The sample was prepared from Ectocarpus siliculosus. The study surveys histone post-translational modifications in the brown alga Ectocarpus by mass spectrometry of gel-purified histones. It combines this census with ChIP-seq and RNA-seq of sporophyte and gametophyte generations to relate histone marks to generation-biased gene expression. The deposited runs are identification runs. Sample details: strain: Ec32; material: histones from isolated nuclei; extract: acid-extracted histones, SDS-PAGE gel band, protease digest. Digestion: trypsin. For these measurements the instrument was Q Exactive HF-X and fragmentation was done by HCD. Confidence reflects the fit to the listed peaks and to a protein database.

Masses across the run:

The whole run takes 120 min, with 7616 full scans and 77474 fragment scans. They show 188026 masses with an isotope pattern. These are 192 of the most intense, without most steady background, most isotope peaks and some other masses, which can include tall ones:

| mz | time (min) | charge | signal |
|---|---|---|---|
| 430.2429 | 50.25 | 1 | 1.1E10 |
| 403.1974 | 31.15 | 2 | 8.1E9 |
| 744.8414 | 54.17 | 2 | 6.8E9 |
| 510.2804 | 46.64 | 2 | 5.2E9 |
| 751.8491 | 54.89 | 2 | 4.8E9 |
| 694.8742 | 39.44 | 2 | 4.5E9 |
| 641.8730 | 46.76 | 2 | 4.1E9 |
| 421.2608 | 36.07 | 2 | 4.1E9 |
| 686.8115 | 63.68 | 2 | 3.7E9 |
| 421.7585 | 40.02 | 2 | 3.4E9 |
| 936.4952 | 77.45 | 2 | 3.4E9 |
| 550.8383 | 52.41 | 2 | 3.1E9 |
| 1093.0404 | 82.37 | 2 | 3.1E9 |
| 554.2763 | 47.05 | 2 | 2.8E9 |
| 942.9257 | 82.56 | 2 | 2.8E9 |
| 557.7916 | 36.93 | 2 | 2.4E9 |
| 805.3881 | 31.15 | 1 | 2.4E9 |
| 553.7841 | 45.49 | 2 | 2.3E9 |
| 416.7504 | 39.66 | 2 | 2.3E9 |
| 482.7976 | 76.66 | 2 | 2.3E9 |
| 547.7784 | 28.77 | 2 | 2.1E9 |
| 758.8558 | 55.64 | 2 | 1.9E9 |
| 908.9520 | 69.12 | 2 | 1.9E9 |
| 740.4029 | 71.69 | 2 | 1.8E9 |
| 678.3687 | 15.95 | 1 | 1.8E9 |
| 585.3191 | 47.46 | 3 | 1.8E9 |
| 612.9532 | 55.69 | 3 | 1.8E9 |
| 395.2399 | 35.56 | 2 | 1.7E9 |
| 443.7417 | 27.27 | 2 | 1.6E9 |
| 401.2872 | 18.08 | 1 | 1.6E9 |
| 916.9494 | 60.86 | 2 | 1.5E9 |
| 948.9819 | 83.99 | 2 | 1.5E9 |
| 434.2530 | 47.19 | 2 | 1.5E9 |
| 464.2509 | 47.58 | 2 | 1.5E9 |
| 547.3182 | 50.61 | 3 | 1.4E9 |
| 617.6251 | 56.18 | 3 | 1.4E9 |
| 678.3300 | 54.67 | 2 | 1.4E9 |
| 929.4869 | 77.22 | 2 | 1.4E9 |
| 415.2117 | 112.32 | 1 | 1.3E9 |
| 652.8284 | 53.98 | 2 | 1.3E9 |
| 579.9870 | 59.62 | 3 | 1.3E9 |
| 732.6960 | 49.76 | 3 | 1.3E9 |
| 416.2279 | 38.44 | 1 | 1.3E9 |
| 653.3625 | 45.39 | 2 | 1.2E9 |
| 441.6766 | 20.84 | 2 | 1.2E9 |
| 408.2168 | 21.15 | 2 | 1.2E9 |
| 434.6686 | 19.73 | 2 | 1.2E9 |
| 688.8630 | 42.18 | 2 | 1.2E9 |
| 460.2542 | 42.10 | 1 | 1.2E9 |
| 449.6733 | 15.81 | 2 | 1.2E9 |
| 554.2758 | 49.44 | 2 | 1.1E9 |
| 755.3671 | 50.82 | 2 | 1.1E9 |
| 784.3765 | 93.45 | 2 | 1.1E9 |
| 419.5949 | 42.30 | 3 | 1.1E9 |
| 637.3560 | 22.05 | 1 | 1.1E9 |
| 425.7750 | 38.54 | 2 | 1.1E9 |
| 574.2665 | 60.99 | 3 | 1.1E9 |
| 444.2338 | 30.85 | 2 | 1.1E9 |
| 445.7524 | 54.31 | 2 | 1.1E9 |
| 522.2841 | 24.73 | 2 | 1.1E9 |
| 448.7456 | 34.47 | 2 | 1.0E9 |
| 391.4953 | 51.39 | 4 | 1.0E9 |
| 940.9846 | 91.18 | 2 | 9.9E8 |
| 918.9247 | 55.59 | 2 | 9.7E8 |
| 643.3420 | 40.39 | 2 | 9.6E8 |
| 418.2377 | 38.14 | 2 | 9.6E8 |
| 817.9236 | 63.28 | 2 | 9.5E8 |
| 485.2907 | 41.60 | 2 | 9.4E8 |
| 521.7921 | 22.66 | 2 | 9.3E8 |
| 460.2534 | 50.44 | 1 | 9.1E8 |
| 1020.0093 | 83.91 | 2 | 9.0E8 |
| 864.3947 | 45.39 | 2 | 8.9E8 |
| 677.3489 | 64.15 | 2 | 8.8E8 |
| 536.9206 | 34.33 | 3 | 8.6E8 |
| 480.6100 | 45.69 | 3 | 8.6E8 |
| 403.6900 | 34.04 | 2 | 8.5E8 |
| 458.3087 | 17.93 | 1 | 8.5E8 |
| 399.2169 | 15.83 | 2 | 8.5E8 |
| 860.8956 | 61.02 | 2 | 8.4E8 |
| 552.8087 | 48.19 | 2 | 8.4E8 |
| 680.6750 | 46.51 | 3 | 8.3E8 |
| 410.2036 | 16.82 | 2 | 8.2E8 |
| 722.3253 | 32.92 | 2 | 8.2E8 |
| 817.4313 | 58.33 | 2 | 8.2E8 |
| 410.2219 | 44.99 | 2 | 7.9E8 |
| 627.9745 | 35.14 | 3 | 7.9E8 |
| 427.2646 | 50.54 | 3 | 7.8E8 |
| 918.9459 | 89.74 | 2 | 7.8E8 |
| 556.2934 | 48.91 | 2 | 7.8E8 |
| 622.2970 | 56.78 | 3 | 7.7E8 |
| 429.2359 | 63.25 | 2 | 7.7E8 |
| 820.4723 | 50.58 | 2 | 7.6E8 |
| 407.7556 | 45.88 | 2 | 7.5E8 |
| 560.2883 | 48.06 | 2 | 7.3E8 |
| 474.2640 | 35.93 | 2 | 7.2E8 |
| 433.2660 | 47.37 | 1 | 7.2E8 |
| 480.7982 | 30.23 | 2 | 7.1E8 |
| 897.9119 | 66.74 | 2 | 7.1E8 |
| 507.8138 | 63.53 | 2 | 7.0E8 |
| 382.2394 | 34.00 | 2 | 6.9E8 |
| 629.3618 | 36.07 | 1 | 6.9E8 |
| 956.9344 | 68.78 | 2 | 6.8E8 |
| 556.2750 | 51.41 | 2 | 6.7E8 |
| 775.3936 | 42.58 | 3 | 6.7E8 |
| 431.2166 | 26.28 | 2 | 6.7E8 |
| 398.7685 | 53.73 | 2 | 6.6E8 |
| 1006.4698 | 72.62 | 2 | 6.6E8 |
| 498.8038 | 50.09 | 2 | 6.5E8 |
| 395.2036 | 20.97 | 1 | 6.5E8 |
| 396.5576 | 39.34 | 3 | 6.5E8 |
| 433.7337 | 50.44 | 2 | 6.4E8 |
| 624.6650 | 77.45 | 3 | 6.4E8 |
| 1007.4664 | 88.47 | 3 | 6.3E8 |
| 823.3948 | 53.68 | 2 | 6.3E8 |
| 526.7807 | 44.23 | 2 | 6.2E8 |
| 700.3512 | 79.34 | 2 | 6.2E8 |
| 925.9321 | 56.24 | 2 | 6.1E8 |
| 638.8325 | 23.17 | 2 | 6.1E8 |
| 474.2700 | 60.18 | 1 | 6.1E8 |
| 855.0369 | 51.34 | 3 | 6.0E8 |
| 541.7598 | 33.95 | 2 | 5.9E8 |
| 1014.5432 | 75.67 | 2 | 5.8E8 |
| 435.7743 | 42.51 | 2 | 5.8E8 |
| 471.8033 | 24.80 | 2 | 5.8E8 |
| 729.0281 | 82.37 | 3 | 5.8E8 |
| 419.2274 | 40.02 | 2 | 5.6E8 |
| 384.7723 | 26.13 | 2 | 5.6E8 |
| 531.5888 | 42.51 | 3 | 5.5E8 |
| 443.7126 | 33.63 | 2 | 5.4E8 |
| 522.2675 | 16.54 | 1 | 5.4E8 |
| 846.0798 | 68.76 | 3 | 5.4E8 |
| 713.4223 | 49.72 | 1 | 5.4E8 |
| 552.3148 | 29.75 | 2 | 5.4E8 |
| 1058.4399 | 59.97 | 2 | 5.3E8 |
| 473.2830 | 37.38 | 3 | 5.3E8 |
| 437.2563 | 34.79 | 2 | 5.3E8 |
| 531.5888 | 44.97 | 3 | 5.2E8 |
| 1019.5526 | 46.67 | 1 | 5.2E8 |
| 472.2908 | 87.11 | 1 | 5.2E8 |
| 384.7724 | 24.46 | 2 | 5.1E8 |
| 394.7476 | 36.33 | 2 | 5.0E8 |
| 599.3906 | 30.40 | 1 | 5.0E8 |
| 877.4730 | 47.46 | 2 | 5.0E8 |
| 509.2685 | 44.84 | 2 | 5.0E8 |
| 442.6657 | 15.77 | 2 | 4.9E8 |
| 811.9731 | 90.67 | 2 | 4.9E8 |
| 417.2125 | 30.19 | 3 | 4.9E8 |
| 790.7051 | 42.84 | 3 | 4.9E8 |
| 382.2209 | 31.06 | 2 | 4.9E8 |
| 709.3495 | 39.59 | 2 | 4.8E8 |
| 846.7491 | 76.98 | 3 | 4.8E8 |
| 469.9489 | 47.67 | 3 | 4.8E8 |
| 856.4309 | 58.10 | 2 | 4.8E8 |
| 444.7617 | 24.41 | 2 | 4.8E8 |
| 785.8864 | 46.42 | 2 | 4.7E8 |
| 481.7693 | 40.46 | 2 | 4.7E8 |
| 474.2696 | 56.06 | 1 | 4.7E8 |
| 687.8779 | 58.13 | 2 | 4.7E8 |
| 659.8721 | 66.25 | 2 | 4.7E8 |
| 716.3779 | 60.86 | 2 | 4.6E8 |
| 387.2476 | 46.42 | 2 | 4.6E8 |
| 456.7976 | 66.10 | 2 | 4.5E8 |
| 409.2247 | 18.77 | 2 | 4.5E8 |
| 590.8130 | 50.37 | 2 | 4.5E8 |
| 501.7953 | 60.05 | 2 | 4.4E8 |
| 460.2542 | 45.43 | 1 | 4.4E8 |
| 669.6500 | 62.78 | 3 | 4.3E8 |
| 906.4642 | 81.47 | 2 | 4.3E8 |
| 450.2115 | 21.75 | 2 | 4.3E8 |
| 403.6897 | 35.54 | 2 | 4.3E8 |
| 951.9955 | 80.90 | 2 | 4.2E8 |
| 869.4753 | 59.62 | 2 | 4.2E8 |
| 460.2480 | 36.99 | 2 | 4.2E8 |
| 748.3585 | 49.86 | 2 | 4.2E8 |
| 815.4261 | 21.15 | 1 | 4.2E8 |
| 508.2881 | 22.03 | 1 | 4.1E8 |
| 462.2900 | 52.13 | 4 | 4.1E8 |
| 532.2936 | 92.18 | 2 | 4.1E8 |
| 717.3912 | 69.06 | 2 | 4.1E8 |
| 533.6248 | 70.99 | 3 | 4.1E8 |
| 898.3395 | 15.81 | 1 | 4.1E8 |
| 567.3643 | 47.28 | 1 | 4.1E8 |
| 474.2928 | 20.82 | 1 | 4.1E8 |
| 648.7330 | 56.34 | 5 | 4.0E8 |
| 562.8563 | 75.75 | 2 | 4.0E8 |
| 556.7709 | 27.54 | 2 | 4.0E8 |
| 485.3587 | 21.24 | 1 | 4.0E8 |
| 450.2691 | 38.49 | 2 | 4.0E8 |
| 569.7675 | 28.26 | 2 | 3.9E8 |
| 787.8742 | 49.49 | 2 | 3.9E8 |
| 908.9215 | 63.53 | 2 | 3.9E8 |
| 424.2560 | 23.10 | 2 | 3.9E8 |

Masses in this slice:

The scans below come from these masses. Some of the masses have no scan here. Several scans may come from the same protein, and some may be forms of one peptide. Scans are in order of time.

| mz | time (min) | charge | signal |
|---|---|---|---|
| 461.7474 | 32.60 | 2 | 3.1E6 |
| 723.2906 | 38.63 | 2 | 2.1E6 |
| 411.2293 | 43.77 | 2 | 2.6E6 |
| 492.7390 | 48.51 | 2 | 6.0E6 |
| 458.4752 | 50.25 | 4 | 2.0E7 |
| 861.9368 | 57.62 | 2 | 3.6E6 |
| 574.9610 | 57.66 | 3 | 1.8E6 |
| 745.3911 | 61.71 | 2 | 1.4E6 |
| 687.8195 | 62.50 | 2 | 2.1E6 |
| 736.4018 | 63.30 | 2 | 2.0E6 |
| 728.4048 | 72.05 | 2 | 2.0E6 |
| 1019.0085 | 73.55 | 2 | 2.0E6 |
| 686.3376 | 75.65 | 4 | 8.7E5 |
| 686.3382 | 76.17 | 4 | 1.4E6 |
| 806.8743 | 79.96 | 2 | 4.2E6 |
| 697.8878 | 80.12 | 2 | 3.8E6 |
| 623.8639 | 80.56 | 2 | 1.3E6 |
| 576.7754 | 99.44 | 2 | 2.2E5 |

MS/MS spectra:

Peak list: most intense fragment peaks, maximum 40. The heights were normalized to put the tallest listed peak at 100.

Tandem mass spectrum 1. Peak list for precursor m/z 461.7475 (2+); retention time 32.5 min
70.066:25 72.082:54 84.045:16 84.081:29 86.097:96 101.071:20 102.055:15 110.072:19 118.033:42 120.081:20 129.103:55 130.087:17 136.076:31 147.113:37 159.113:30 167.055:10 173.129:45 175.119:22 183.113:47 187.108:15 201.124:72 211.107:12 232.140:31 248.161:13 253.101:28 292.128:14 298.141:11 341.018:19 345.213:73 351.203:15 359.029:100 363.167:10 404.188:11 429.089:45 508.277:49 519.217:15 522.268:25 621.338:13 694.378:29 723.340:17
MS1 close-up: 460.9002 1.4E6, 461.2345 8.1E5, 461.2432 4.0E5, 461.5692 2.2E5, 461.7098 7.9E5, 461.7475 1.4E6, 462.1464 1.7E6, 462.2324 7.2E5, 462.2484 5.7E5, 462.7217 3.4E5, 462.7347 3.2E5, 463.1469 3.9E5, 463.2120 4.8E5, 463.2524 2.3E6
Candidate peptides:
  EVSVYPTK [very likely]
Protein: Acetyl-CoA carboxylase, partial (ACC, D7FZG6)
What each peak is:
70.066  immonium P
72.082  immonium V
84.045  immonium E-H2O
84.081  immonium K-NH3
102.055  a(1)
129.103  y(1)-H2O
130.087  y(1)-NH3
136.076  immonium Y
147.113  y(1)
201.124  a(2)
211.107  b(2)-H2O
248.161  y(2)
298.141  b(3)-H2O
345.213  y(3)
508.277  y(4)
694.378  y(6)
Probably co-isolated: VVHADVLQDGDGR, charge 3, m/z 460.90; its peaks: y(1) 175.119, y(2) 232.140, y(4) 404.188, y(5) 519.217, b(5) 522.268, b(6) 621.338

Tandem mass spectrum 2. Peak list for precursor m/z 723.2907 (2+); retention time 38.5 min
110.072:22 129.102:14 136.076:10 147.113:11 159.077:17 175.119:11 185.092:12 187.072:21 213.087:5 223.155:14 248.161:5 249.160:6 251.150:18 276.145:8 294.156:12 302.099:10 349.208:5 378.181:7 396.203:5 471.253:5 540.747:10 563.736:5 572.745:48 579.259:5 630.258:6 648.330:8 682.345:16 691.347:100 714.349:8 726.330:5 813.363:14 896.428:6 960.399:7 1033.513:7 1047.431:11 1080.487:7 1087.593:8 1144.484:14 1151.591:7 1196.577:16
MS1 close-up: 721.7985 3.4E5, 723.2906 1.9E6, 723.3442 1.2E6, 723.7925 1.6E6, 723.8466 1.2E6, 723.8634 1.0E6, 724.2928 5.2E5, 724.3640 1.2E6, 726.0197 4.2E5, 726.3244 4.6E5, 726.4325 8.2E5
Candidate peptides:
  DADPSM[Oxidation]SFDDTTK [near certain]
Protein: Acetyl-CoA carboxylase, partial (ACC, D7FZG6)
What each peak is:
129.102  y(1)-H2O
147.113  y(1)
159.077  a(2)
187.072  b(2)
248.161  y(2)
302.099  b(3)
349.208  y(3)
540.747  y(10)-CH4SO^2+
563.736  y(10)-H2O^2+
572.745  y(10)^2+
579.259  y(5)
630.258  y(11)^2+
726.330  y(6)
813.363  y(7)
960.399  y(8)
1047.431  y(9)
1080.487  y(10)-CH4SO
1144.484  y(10)

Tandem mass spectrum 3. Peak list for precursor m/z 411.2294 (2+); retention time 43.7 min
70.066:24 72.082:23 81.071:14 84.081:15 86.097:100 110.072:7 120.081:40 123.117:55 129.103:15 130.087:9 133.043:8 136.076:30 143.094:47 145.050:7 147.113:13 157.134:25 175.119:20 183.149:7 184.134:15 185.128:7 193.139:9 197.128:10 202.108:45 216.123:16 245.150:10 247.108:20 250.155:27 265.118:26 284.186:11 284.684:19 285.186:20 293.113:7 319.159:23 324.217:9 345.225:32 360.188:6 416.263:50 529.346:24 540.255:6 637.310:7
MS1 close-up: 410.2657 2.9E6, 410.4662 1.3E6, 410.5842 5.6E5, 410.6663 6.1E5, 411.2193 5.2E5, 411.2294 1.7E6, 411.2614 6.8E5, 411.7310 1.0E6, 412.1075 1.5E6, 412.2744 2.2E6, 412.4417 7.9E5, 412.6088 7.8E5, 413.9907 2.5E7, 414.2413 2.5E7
Candidate peptides:
  EYLAGLR [very likely]
Protein: Acetyl-CoA carboxylase, partial (ACC, D7FZG6)
What each peak is:
86.097  immonium L/I
136.076  immonium Y
175.119  y(1)
265.118  a(2)
293.113  b(2)
345.225  y(3)
416.263  y(4)
529.346  y(5)

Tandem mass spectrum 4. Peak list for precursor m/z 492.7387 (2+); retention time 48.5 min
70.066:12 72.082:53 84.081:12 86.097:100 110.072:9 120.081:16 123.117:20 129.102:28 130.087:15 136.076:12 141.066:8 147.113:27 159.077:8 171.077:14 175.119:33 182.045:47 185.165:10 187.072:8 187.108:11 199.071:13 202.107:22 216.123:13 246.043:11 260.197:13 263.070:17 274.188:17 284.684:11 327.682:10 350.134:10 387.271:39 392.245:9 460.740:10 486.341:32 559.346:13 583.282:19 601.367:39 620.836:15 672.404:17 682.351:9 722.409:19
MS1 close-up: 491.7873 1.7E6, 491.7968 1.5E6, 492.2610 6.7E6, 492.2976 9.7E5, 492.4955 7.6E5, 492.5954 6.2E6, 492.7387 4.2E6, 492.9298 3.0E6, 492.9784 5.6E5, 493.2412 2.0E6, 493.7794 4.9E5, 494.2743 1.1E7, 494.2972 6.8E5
Candidate peptides:
  DM[Oxidation]YGEILK [likely]
Protein: Acetyl-CoA carboxylase, partial (ACC, D7FZG6), if the peptide is right
What each peak is:
84.081  immonium K-NH3
86.097  immonium L/I
129.102  y(1)-H2O
130.087  y(1)-NH3
136.076  immonium Y
147.113  y(1)
199.071  b(2)-CH4SO
260.197  y(2)
263.070  b(2)
350.134  internal-YGE
460.740  precursor-CH4SO^2+
559.346  y(5)
722.409  y(6)

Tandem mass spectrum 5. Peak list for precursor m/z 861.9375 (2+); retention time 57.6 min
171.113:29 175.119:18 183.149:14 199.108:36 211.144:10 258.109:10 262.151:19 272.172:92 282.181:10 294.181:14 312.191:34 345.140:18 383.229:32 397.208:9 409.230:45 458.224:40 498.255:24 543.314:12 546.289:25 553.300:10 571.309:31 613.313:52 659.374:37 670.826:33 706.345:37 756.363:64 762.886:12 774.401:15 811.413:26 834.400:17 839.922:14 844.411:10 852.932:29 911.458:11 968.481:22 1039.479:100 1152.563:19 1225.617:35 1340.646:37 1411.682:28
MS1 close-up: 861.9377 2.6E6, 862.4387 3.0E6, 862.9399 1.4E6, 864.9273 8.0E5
Candidate peptides:
  LSEQIIPADPANPDSR [very likely]
Protein: Acetyl-CoA carboxylase, partial (ACC, D7FZG6)
What each peak is:
175.119  y(1)
262.151  y(2)
282.181  internal-IPA
345.140  internal-SEQ
397.208  internal-IPAD
458.224  b(4)
543.314  a(5)
553.300  b(5)-H2O
571.309  b(5)
756.363  y(7)
852.932  precursor-H2O^2+
1039.479  y(10)
1152.563  y(11)

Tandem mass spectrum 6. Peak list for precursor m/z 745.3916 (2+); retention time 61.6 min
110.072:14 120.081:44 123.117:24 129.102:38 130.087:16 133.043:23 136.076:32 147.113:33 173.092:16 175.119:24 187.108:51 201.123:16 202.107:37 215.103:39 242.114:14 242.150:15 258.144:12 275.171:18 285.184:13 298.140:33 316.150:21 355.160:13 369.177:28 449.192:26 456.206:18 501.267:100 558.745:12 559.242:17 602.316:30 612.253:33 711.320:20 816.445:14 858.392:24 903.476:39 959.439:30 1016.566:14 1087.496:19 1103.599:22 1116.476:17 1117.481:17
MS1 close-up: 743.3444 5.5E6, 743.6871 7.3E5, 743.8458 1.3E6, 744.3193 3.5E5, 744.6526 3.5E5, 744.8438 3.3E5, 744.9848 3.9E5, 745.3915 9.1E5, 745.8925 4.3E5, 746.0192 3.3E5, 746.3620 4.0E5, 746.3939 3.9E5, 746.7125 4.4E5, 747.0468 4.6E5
Candidate peptides:
  DVTASLSTLTPEQK [near certain]
Protein: Acetyl-CoA carboxylase, partial (ACC, D7FZG6)
What each peak is:
129.102  y(1)-H2O
130.087  y(1)-NH3
147.113  y(1)
173.092  internal-TA
187.108  a(2)
201.123  internal-VT
215.103  b(2)
258.144  y(2)-NH3
275.171  y(2)
298.140  b(3)-H2O
316.150  b(3)
355.160  internal-PEQ
369.177  b(4)-H2O
456.206  b(5)-H2O
501.267  y(4)
602.316  y(5)
816.445  y(7)
903.476  y(8)
1016.566  y(9)
1103.599  y(10)

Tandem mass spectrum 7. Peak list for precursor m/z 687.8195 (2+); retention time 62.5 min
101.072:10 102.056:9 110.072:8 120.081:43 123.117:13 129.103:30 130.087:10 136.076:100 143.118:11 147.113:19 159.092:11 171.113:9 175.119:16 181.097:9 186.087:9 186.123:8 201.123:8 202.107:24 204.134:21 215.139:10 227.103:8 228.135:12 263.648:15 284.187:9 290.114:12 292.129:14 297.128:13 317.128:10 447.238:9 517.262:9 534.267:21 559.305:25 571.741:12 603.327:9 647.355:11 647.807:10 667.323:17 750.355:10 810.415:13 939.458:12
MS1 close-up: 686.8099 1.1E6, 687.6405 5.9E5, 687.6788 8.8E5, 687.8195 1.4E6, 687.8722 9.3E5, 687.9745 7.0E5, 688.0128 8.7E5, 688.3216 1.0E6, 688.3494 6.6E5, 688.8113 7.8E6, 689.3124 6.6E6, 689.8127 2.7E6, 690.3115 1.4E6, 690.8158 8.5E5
Candidate peptides:
  GSYQEYLSGWGK [near certain]
Protein: Acetyl-CoA carboxylase, partial (ACC, D7FZG6)
What each peak is:
101.072  immonium Q
102.056  immonium E
129.103  y(1)-H2O
130.087  y(1)-NH3
136.076  immonium Y
147.113  y(1)
159.092  immonium W
186.123  y(2)-H2O
204.134  y(2)
290.114  b(3)-H2O
447.238  y(4)
534.267  y(5)
647.355  y(6)
810.415  y(7)
939.458  y(8)

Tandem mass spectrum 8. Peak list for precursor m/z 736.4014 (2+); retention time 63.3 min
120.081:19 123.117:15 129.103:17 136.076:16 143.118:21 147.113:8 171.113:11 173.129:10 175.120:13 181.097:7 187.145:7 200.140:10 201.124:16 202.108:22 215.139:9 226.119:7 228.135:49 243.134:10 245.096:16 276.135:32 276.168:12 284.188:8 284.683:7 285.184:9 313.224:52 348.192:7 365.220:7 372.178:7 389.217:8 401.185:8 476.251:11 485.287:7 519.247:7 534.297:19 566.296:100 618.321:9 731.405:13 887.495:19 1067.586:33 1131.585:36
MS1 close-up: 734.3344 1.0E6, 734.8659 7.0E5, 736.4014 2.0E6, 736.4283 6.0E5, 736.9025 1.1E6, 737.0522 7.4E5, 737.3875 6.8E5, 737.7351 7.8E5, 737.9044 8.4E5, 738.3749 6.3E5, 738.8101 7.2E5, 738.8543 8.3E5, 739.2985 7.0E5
Candidate peptides:
  IGGIPM[Oxidation]GVINVETR [near certain]
Protein: Acetyl-CoA carboxylase, partial (ACC, D7FZG6)
What each peak is:
143.118  a(2)
171.113  b(2)
175.120  y(1)
200.140  a(3)
228.135  b(3)
245.096  internal-PM[Oxidation]
276.168  y(2)
401.185  internal-PM[Oxidation]GV
534.297  y(10)-CH4SO^2+
566.296  y(10)^2+
618.321  y(5)
731.405  y(6)
887.495  y(8)
1067.586  b(11)
1131.585  y(10)

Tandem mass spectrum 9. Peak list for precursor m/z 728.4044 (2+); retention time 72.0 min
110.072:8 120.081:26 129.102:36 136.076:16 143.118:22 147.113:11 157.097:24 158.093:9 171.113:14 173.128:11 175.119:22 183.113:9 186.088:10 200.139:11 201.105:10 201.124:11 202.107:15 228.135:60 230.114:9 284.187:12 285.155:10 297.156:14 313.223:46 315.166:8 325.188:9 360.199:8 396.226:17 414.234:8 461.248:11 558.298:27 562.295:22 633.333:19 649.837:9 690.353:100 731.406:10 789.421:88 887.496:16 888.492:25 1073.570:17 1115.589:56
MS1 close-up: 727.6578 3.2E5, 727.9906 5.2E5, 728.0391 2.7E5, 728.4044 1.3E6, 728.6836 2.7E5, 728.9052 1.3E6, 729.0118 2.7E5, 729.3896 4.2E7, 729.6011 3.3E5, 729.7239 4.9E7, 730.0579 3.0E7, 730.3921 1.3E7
Compared with scan 8, this peptide measures about 15.99 Da lighter. Recurring here: that scan's b(2), b(3), y(1), y(6) and y(8). Moved by the same mass, divided by the ion's charge: that scan's y(10) to 1115.589, y(10)^2+ to 558.298.
Candidate peptides:
  IGGIPMGVINVETR [very likely]
Protein: Acetyl-CoA carboxylase, partial (ACC, D7FZG6)
What each peak is:
143.118  a(2)
158.093  y(1)-NH3
171.113  b(2)
175.119  y(1)
200.139  a(3)
228.135  b(3)
325.188  internal-GGIP
558.298  y(10)^2+
731.406  y(6)
887.496  y(8)
1115.589  y(10)
Probably co-isolated: GVASVTQIGNSVNAVVGATTANR, charge 3, m/z 729.39; its peaks: b(2) 157.097, b(4) 315.166, y(3) 360.199, b(5) 414.234, y(4) 461.248, y(5) 562.295, y(6) 633.333, y(7) 690.353, y(8) 789.421, y(9) 888.492, y(11) 1073.570

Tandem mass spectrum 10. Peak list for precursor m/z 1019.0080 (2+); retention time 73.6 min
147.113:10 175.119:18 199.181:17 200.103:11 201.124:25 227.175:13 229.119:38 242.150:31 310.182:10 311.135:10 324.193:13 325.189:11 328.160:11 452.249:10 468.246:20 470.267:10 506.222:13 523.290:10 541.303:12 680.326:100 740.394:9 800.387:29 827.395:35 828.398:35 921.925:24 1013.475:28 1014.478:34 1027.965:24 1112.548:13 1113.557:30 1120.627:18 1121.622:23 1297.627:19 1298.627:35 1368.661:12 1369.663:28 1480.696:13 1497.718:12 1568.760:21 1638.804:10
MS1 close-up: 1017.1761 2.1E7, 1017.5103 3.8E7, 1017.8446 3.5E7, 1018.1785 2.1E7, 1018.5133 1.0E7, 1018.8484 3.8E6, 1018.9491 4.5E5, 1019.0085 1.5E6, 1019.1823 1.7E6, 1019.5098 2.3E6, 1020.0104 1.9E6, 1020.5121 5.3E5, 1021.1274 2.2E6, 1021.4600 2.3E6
Candidate peptides:
  EVIQAQAGQVWFPDSAYK [near certain]
Protein: Acetyl-CoA carboxylase, partial (ACC, D7FZG6)
What each peak is:
147.113  y(1)
200.103  internal-QA
201.124  a(2)
229.119  b(2)
242.150  internal-IQ
324.193  b(3)-H2O
328.160  internal-QAQ
452.249  b(4)-H2O
468.246  y(4)
470.267  b(4)
523.290  b(5)-H2O
541.303  b(5)
680.326  y(6)
740.394  b(7)
827.395  y(7)
828.398  y(7) isotope
1013.475  y(8)
1014.478  y(8) isotope
1112.548  y(9)
1297.627  y(11)
1368.661  y(12)
1638.804  b(15)-H2O

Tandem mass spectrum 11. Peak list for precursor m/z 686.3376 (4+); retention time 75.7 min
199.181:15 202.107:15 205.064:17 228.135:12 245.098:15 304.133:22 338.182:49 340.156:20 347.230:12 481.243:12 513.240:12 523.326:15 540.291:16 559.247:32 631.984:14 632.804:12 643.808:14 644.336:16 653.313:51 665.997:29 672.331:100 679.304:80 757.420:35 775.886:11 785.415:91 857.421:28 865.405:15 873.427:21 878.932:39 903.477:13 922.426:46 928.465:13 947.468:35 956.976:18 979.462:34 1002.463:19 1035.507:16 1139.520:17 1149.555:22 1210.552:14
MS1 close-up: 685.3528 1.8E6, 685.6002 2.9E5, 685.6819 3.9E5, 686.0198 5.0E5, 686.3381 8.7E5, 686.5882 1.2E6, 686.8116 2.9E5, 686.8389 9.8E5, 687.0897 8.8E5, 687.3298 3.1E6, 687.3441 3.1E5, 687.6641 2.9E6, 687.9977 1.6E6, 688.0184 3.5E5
Candidate peptides:
  SREDALLPM[Oxidation]YLQVAHEFADLHDR [very likely]
Protein: Acetyl-CoA carboxylase, partial (ACC, D7FZG6)
What each peak is:
228.135  internal-QV
540.291  y(4)
559.247  b(5)
644.336  a(6)
653.313  y(16)^3+
672.331  b(6)
757.420  a(7)
775.886  y(13)^2+
785.415  b(7)
857.421  y(14)^2+
873.427  y(7)
922.426  y(15)-NH3^2+
947.468  y(16)-CH4SO^2+
979.462  y(16)^2+
1002.463  y(8)
1035.507  b(18)-H2O^2+
1139.520  y(9)
1149.555  b(20)-H2O^2+
1210.552  y(10)

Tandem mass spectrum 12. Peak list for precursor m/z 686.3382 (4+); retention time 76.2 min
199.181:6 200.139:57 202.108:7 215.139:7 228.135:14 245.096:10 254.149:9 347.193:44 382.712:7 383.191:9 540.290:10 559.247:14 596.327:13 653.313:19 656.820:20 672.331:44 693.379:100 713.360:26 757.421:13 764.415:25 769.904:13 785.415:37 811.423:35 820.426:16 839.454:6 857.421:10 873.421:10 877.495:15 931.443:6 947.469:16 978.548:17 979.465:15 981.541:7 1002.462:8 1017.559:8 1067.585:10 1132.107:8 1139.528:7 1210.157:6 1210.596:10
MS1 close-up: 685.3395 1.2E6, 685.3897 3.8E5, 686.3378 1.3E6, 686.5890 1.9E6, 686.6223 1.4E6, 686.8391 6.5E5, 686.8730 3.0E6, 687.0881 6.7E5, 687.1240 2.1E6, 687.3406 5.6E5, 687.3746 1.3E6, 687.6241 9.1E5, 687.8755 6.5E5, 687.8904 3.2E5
The same precursor as scan 11. Shared peaks include that scan's b(7), y(4), y(7), y(8), y(9), y(14)^2+, y(16)^2+ and y(16)^3+.
Candidate peptides:
  SREDALLPM[Oxidation]YLQVAHEFADLHDR [very likely]
Protein: Acetyl-CoA carboxylase, partial (ACC, D7FZG6)
What each peak is:
540.290  y(4)
559.247  b(5)
653.313  y(16)^3+
672.331  b(6)
757.421  a(7)
785.415  b(7)
857.421  y(14)^2+
873.421  y(7)
947.469  y(16)-CH4SO^2+
979.465  y(16)^2+
1002.462  y(8)
1139.528  y(9)
Probably co-isolated: NLPGVETAC[Carbamidomethyl]VDRLNLLTLAPGGHIGR, charge 4, m/z 686.62; its peaks: b(2) 228.135, y(6) 596.327, y(7) 693.379, y(8) 764.415, y(9) 877.495, y(10) 978.548

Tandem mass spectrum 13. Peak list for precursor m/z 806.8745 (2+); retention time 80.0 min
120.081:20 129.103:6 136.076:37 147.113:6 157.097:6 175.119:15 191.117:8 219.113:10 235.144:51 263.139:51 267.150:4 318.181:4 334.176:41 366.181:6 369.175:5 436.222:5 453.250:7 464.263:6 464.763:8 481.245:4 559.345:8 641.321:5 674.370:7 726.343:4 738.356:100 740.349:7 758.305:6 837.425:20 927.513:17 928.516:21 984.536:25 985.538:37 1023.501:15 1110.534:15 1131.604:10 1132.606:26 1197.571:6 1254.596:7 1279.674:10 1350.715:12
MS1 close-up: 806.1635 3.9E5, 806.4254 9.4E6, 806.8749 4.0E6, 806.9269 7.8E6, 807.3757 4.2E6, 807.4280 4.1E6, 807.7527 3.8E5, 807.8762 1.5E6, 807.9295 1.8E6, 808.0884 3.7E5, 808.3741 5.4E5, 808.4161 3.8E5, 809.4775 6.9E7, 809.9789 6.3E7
Candidate peptides:
  VGSDGSSWVPGFFDR [near certain]
Protein: Acetyl-CoA carboxylase, partial (ACC, D7FZG6)
What each peak is:
120.081  immonium F
129.103  a(2)
157.097  b(2)
175.119  y(1)
738.356  y(6)
758.305  b(8)-H2O
837.425  y(7)
1023.501  y(8)
1110.534  y(9)
1197.571  y(10)
1254.596  y(11)
Probably co-isolated: YVAFFGPGVDAEVIK, charge 2, m/z 806.42; its peaks: y(1) 147.113, b(2) 263.139, b(3) 334.176, b(4) 481.245, y(5) 559.345, y(6) 674.370, y(9) 927.513, y(10) 984.536, y(11) 1131.604

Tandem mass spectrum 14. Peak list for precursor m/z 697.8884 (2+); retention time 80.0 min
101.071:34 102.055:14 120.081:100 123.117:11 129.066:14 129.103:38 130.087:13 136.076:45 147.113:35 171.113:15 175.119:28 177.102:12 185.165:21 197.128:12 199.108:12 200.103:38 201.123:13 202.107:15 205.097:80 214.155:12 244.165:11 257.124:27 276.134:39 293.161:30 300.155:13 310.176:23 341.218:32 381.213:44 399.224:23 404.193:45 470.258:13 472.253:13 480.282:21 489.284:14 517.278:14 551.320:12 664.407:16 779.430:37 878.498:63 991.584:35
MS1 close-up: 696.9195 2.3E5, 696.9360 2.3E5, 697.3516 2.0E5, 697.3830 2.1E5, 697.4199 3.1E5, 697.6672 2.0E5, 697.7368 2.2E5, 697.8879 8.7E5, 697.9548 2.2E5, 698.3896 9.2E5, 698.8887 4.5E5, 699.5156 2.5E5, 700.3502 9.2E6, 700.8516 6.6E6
Candidate peptides:
  FGAQIVDALVAYK [near certain]
Protein: Acetyl-CoA carboxylase, partial (ACC, D7FZG6)
What each peak is:
101.071  immonium Q
120.081  immonium F
129.066  internal-GA
129.103  y(1)-H2O
130.087  y(1)-NH3
136.076  immonium Y
147.113  y(1)
171.113  internal-VA
177.102  a(2)
200.103  internal-AQ
205.097  b(2)
257.124  internal-GAQ
276.134  b(3)
300.155  internal-DAL
310.176  y(2)
341.218  internal-QIV
381.213  y(3)
399.224  internal-IVDA
404.193  b(4)
480.282  y(4)
489.284  a(5)
517.278  b(5)
551.320  y(10)-H2O^2+
664.407  y(6)
779.430  y(7)
878.498  y(8)
991.584  y(9)

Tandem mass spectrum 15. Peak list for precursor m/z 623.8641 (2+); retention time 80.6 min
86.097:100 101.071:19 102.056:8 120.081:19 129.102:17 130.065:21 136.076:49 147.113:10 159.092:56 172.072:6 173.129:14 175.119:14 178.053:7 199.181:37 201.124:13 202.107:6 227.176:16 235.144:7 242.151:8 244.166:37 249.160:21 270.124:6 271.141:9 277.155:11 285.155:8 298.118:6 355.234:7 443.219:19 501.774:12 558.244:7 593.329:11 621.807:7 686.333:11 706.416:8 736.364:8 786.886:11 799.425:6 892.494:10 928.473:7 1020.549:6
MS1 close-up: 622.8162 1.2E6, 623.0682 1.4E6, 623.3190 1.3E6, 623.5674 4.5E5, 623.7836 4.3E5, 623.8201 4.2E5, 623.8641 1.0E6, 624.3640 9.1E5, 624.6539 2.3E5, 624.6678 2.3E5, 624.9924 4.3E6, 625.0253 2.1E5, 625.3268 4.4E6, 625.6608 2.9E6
Candidate peptides:
  ILQWLSYVPK [near certain]
Protein: Acetyl-CoA carboxylase, partial (ACC, D7FZG6)
What each peak is:
86.097  immonium L/I
101.071  immonium Q
129.102  y(1)-H2O
136.076  immonium Y
147.113  y(1)
159.092  immonium W
173.129  internal-LS-CO
199.181  a(2)
201.124  internal-LS
227.176  b(2)
242.151  internal-LQ
244.166  y(2)
355.234  b(3)
501.774  y(8)-H2O^2+
593.329  y(5)
706.416  y(6)
892.494  y(7)
1020.549  y(8)
Probably co-isolated: IYVGNLAWTVEWQELKDHMR, charge 4, m/z 622.82; its peaks: y(1) 175.119, b(2) 277.155, y(3) 443.219, y(4) 558.244, y(6) 799.425, y(7) 928.473

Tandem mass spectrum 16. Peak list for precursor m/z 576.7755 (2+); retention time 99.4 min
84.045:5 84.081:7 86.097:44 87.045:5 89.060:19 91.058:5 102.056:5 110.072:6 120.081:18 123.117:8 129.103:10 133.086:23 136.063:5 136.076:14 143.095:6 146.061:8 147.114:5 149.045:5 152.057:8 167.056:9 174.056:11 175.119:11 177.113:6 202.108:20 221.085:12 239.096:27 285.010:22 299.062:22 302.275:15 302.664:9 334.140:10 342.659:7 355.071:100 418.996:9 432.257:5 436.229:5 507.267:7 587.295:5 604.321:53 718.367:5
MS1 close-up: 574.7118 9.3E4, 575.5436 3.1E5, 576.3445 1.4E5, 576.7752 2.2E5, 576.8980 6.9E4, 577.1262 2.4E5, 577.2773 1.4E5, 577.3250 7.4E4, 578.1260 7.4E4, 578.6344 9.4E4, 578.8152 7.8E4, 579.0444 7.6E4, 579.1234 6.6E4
Candidate peptides: unknown

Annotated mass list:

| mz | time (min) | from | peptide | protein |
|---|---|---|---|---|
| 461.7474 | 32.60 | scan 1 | EVSVYPTK | ACC |
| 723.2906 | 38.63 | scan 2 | DADPSM[Oxidation]SFDDTTK | ACC |
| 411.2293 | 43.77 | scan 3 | EYLAGLR | ACC |
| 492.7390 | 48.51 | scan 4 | DM[Oxidation]YGEILK (uncertain) | ACC, if the peptide is right |
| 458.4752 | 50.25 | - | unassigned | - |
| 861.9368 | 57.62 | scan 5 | LSEQIIPADPANPDSR | ACC |
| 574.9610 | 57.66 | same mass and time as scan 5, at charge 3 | LSEQIIPADPANPDSR | ACC |
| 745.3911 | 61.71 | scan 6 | DVTASLSTLTPEQK | ACC |
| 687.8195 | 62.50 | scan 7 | GSYQEYLSGWGK | ACC |
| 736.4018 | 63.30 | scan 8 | IGGIPM[Oxidation]GVINVETR | ACC |
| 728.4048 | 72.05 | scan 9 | IGGIPMGVINVETR | ACC |
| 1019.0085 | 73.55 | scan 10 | EVIQAQAGQVWFPDSAYK | ACC |
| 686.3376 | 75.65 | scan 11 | SREDALLPM[Oxidation]YLQVAHEFADLHDR | ACC |
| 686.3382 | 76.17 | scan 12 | SREDALLPM[Oxidation]YLQVAHEFADLHDR | ACC |
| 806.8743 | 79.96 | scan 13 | VGSDGSSWVPGFFDR | ACC |
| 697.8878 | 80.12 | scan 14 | FGAQIVDALVAYK | ACC |
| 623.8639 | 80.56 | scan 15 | ILQWLSYVPK | ACC |
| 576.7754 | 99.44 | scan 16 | unassigned | - |

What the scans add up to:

- Scans 1, 2, 3, 5, 6, 7, 8, 9, 10, 11, 12, 13, 14 and 15: 12 peptides of Acetyl-CoA carboxylase, partial (ACC, D7FZG6). These scans cover residues 637-646, 664-671, 684-710, 719-766, 805-817, 911-933, 975-987, 1015-1021 and 1028-1041 of its 1048 residues. Scan 4 may belong here too.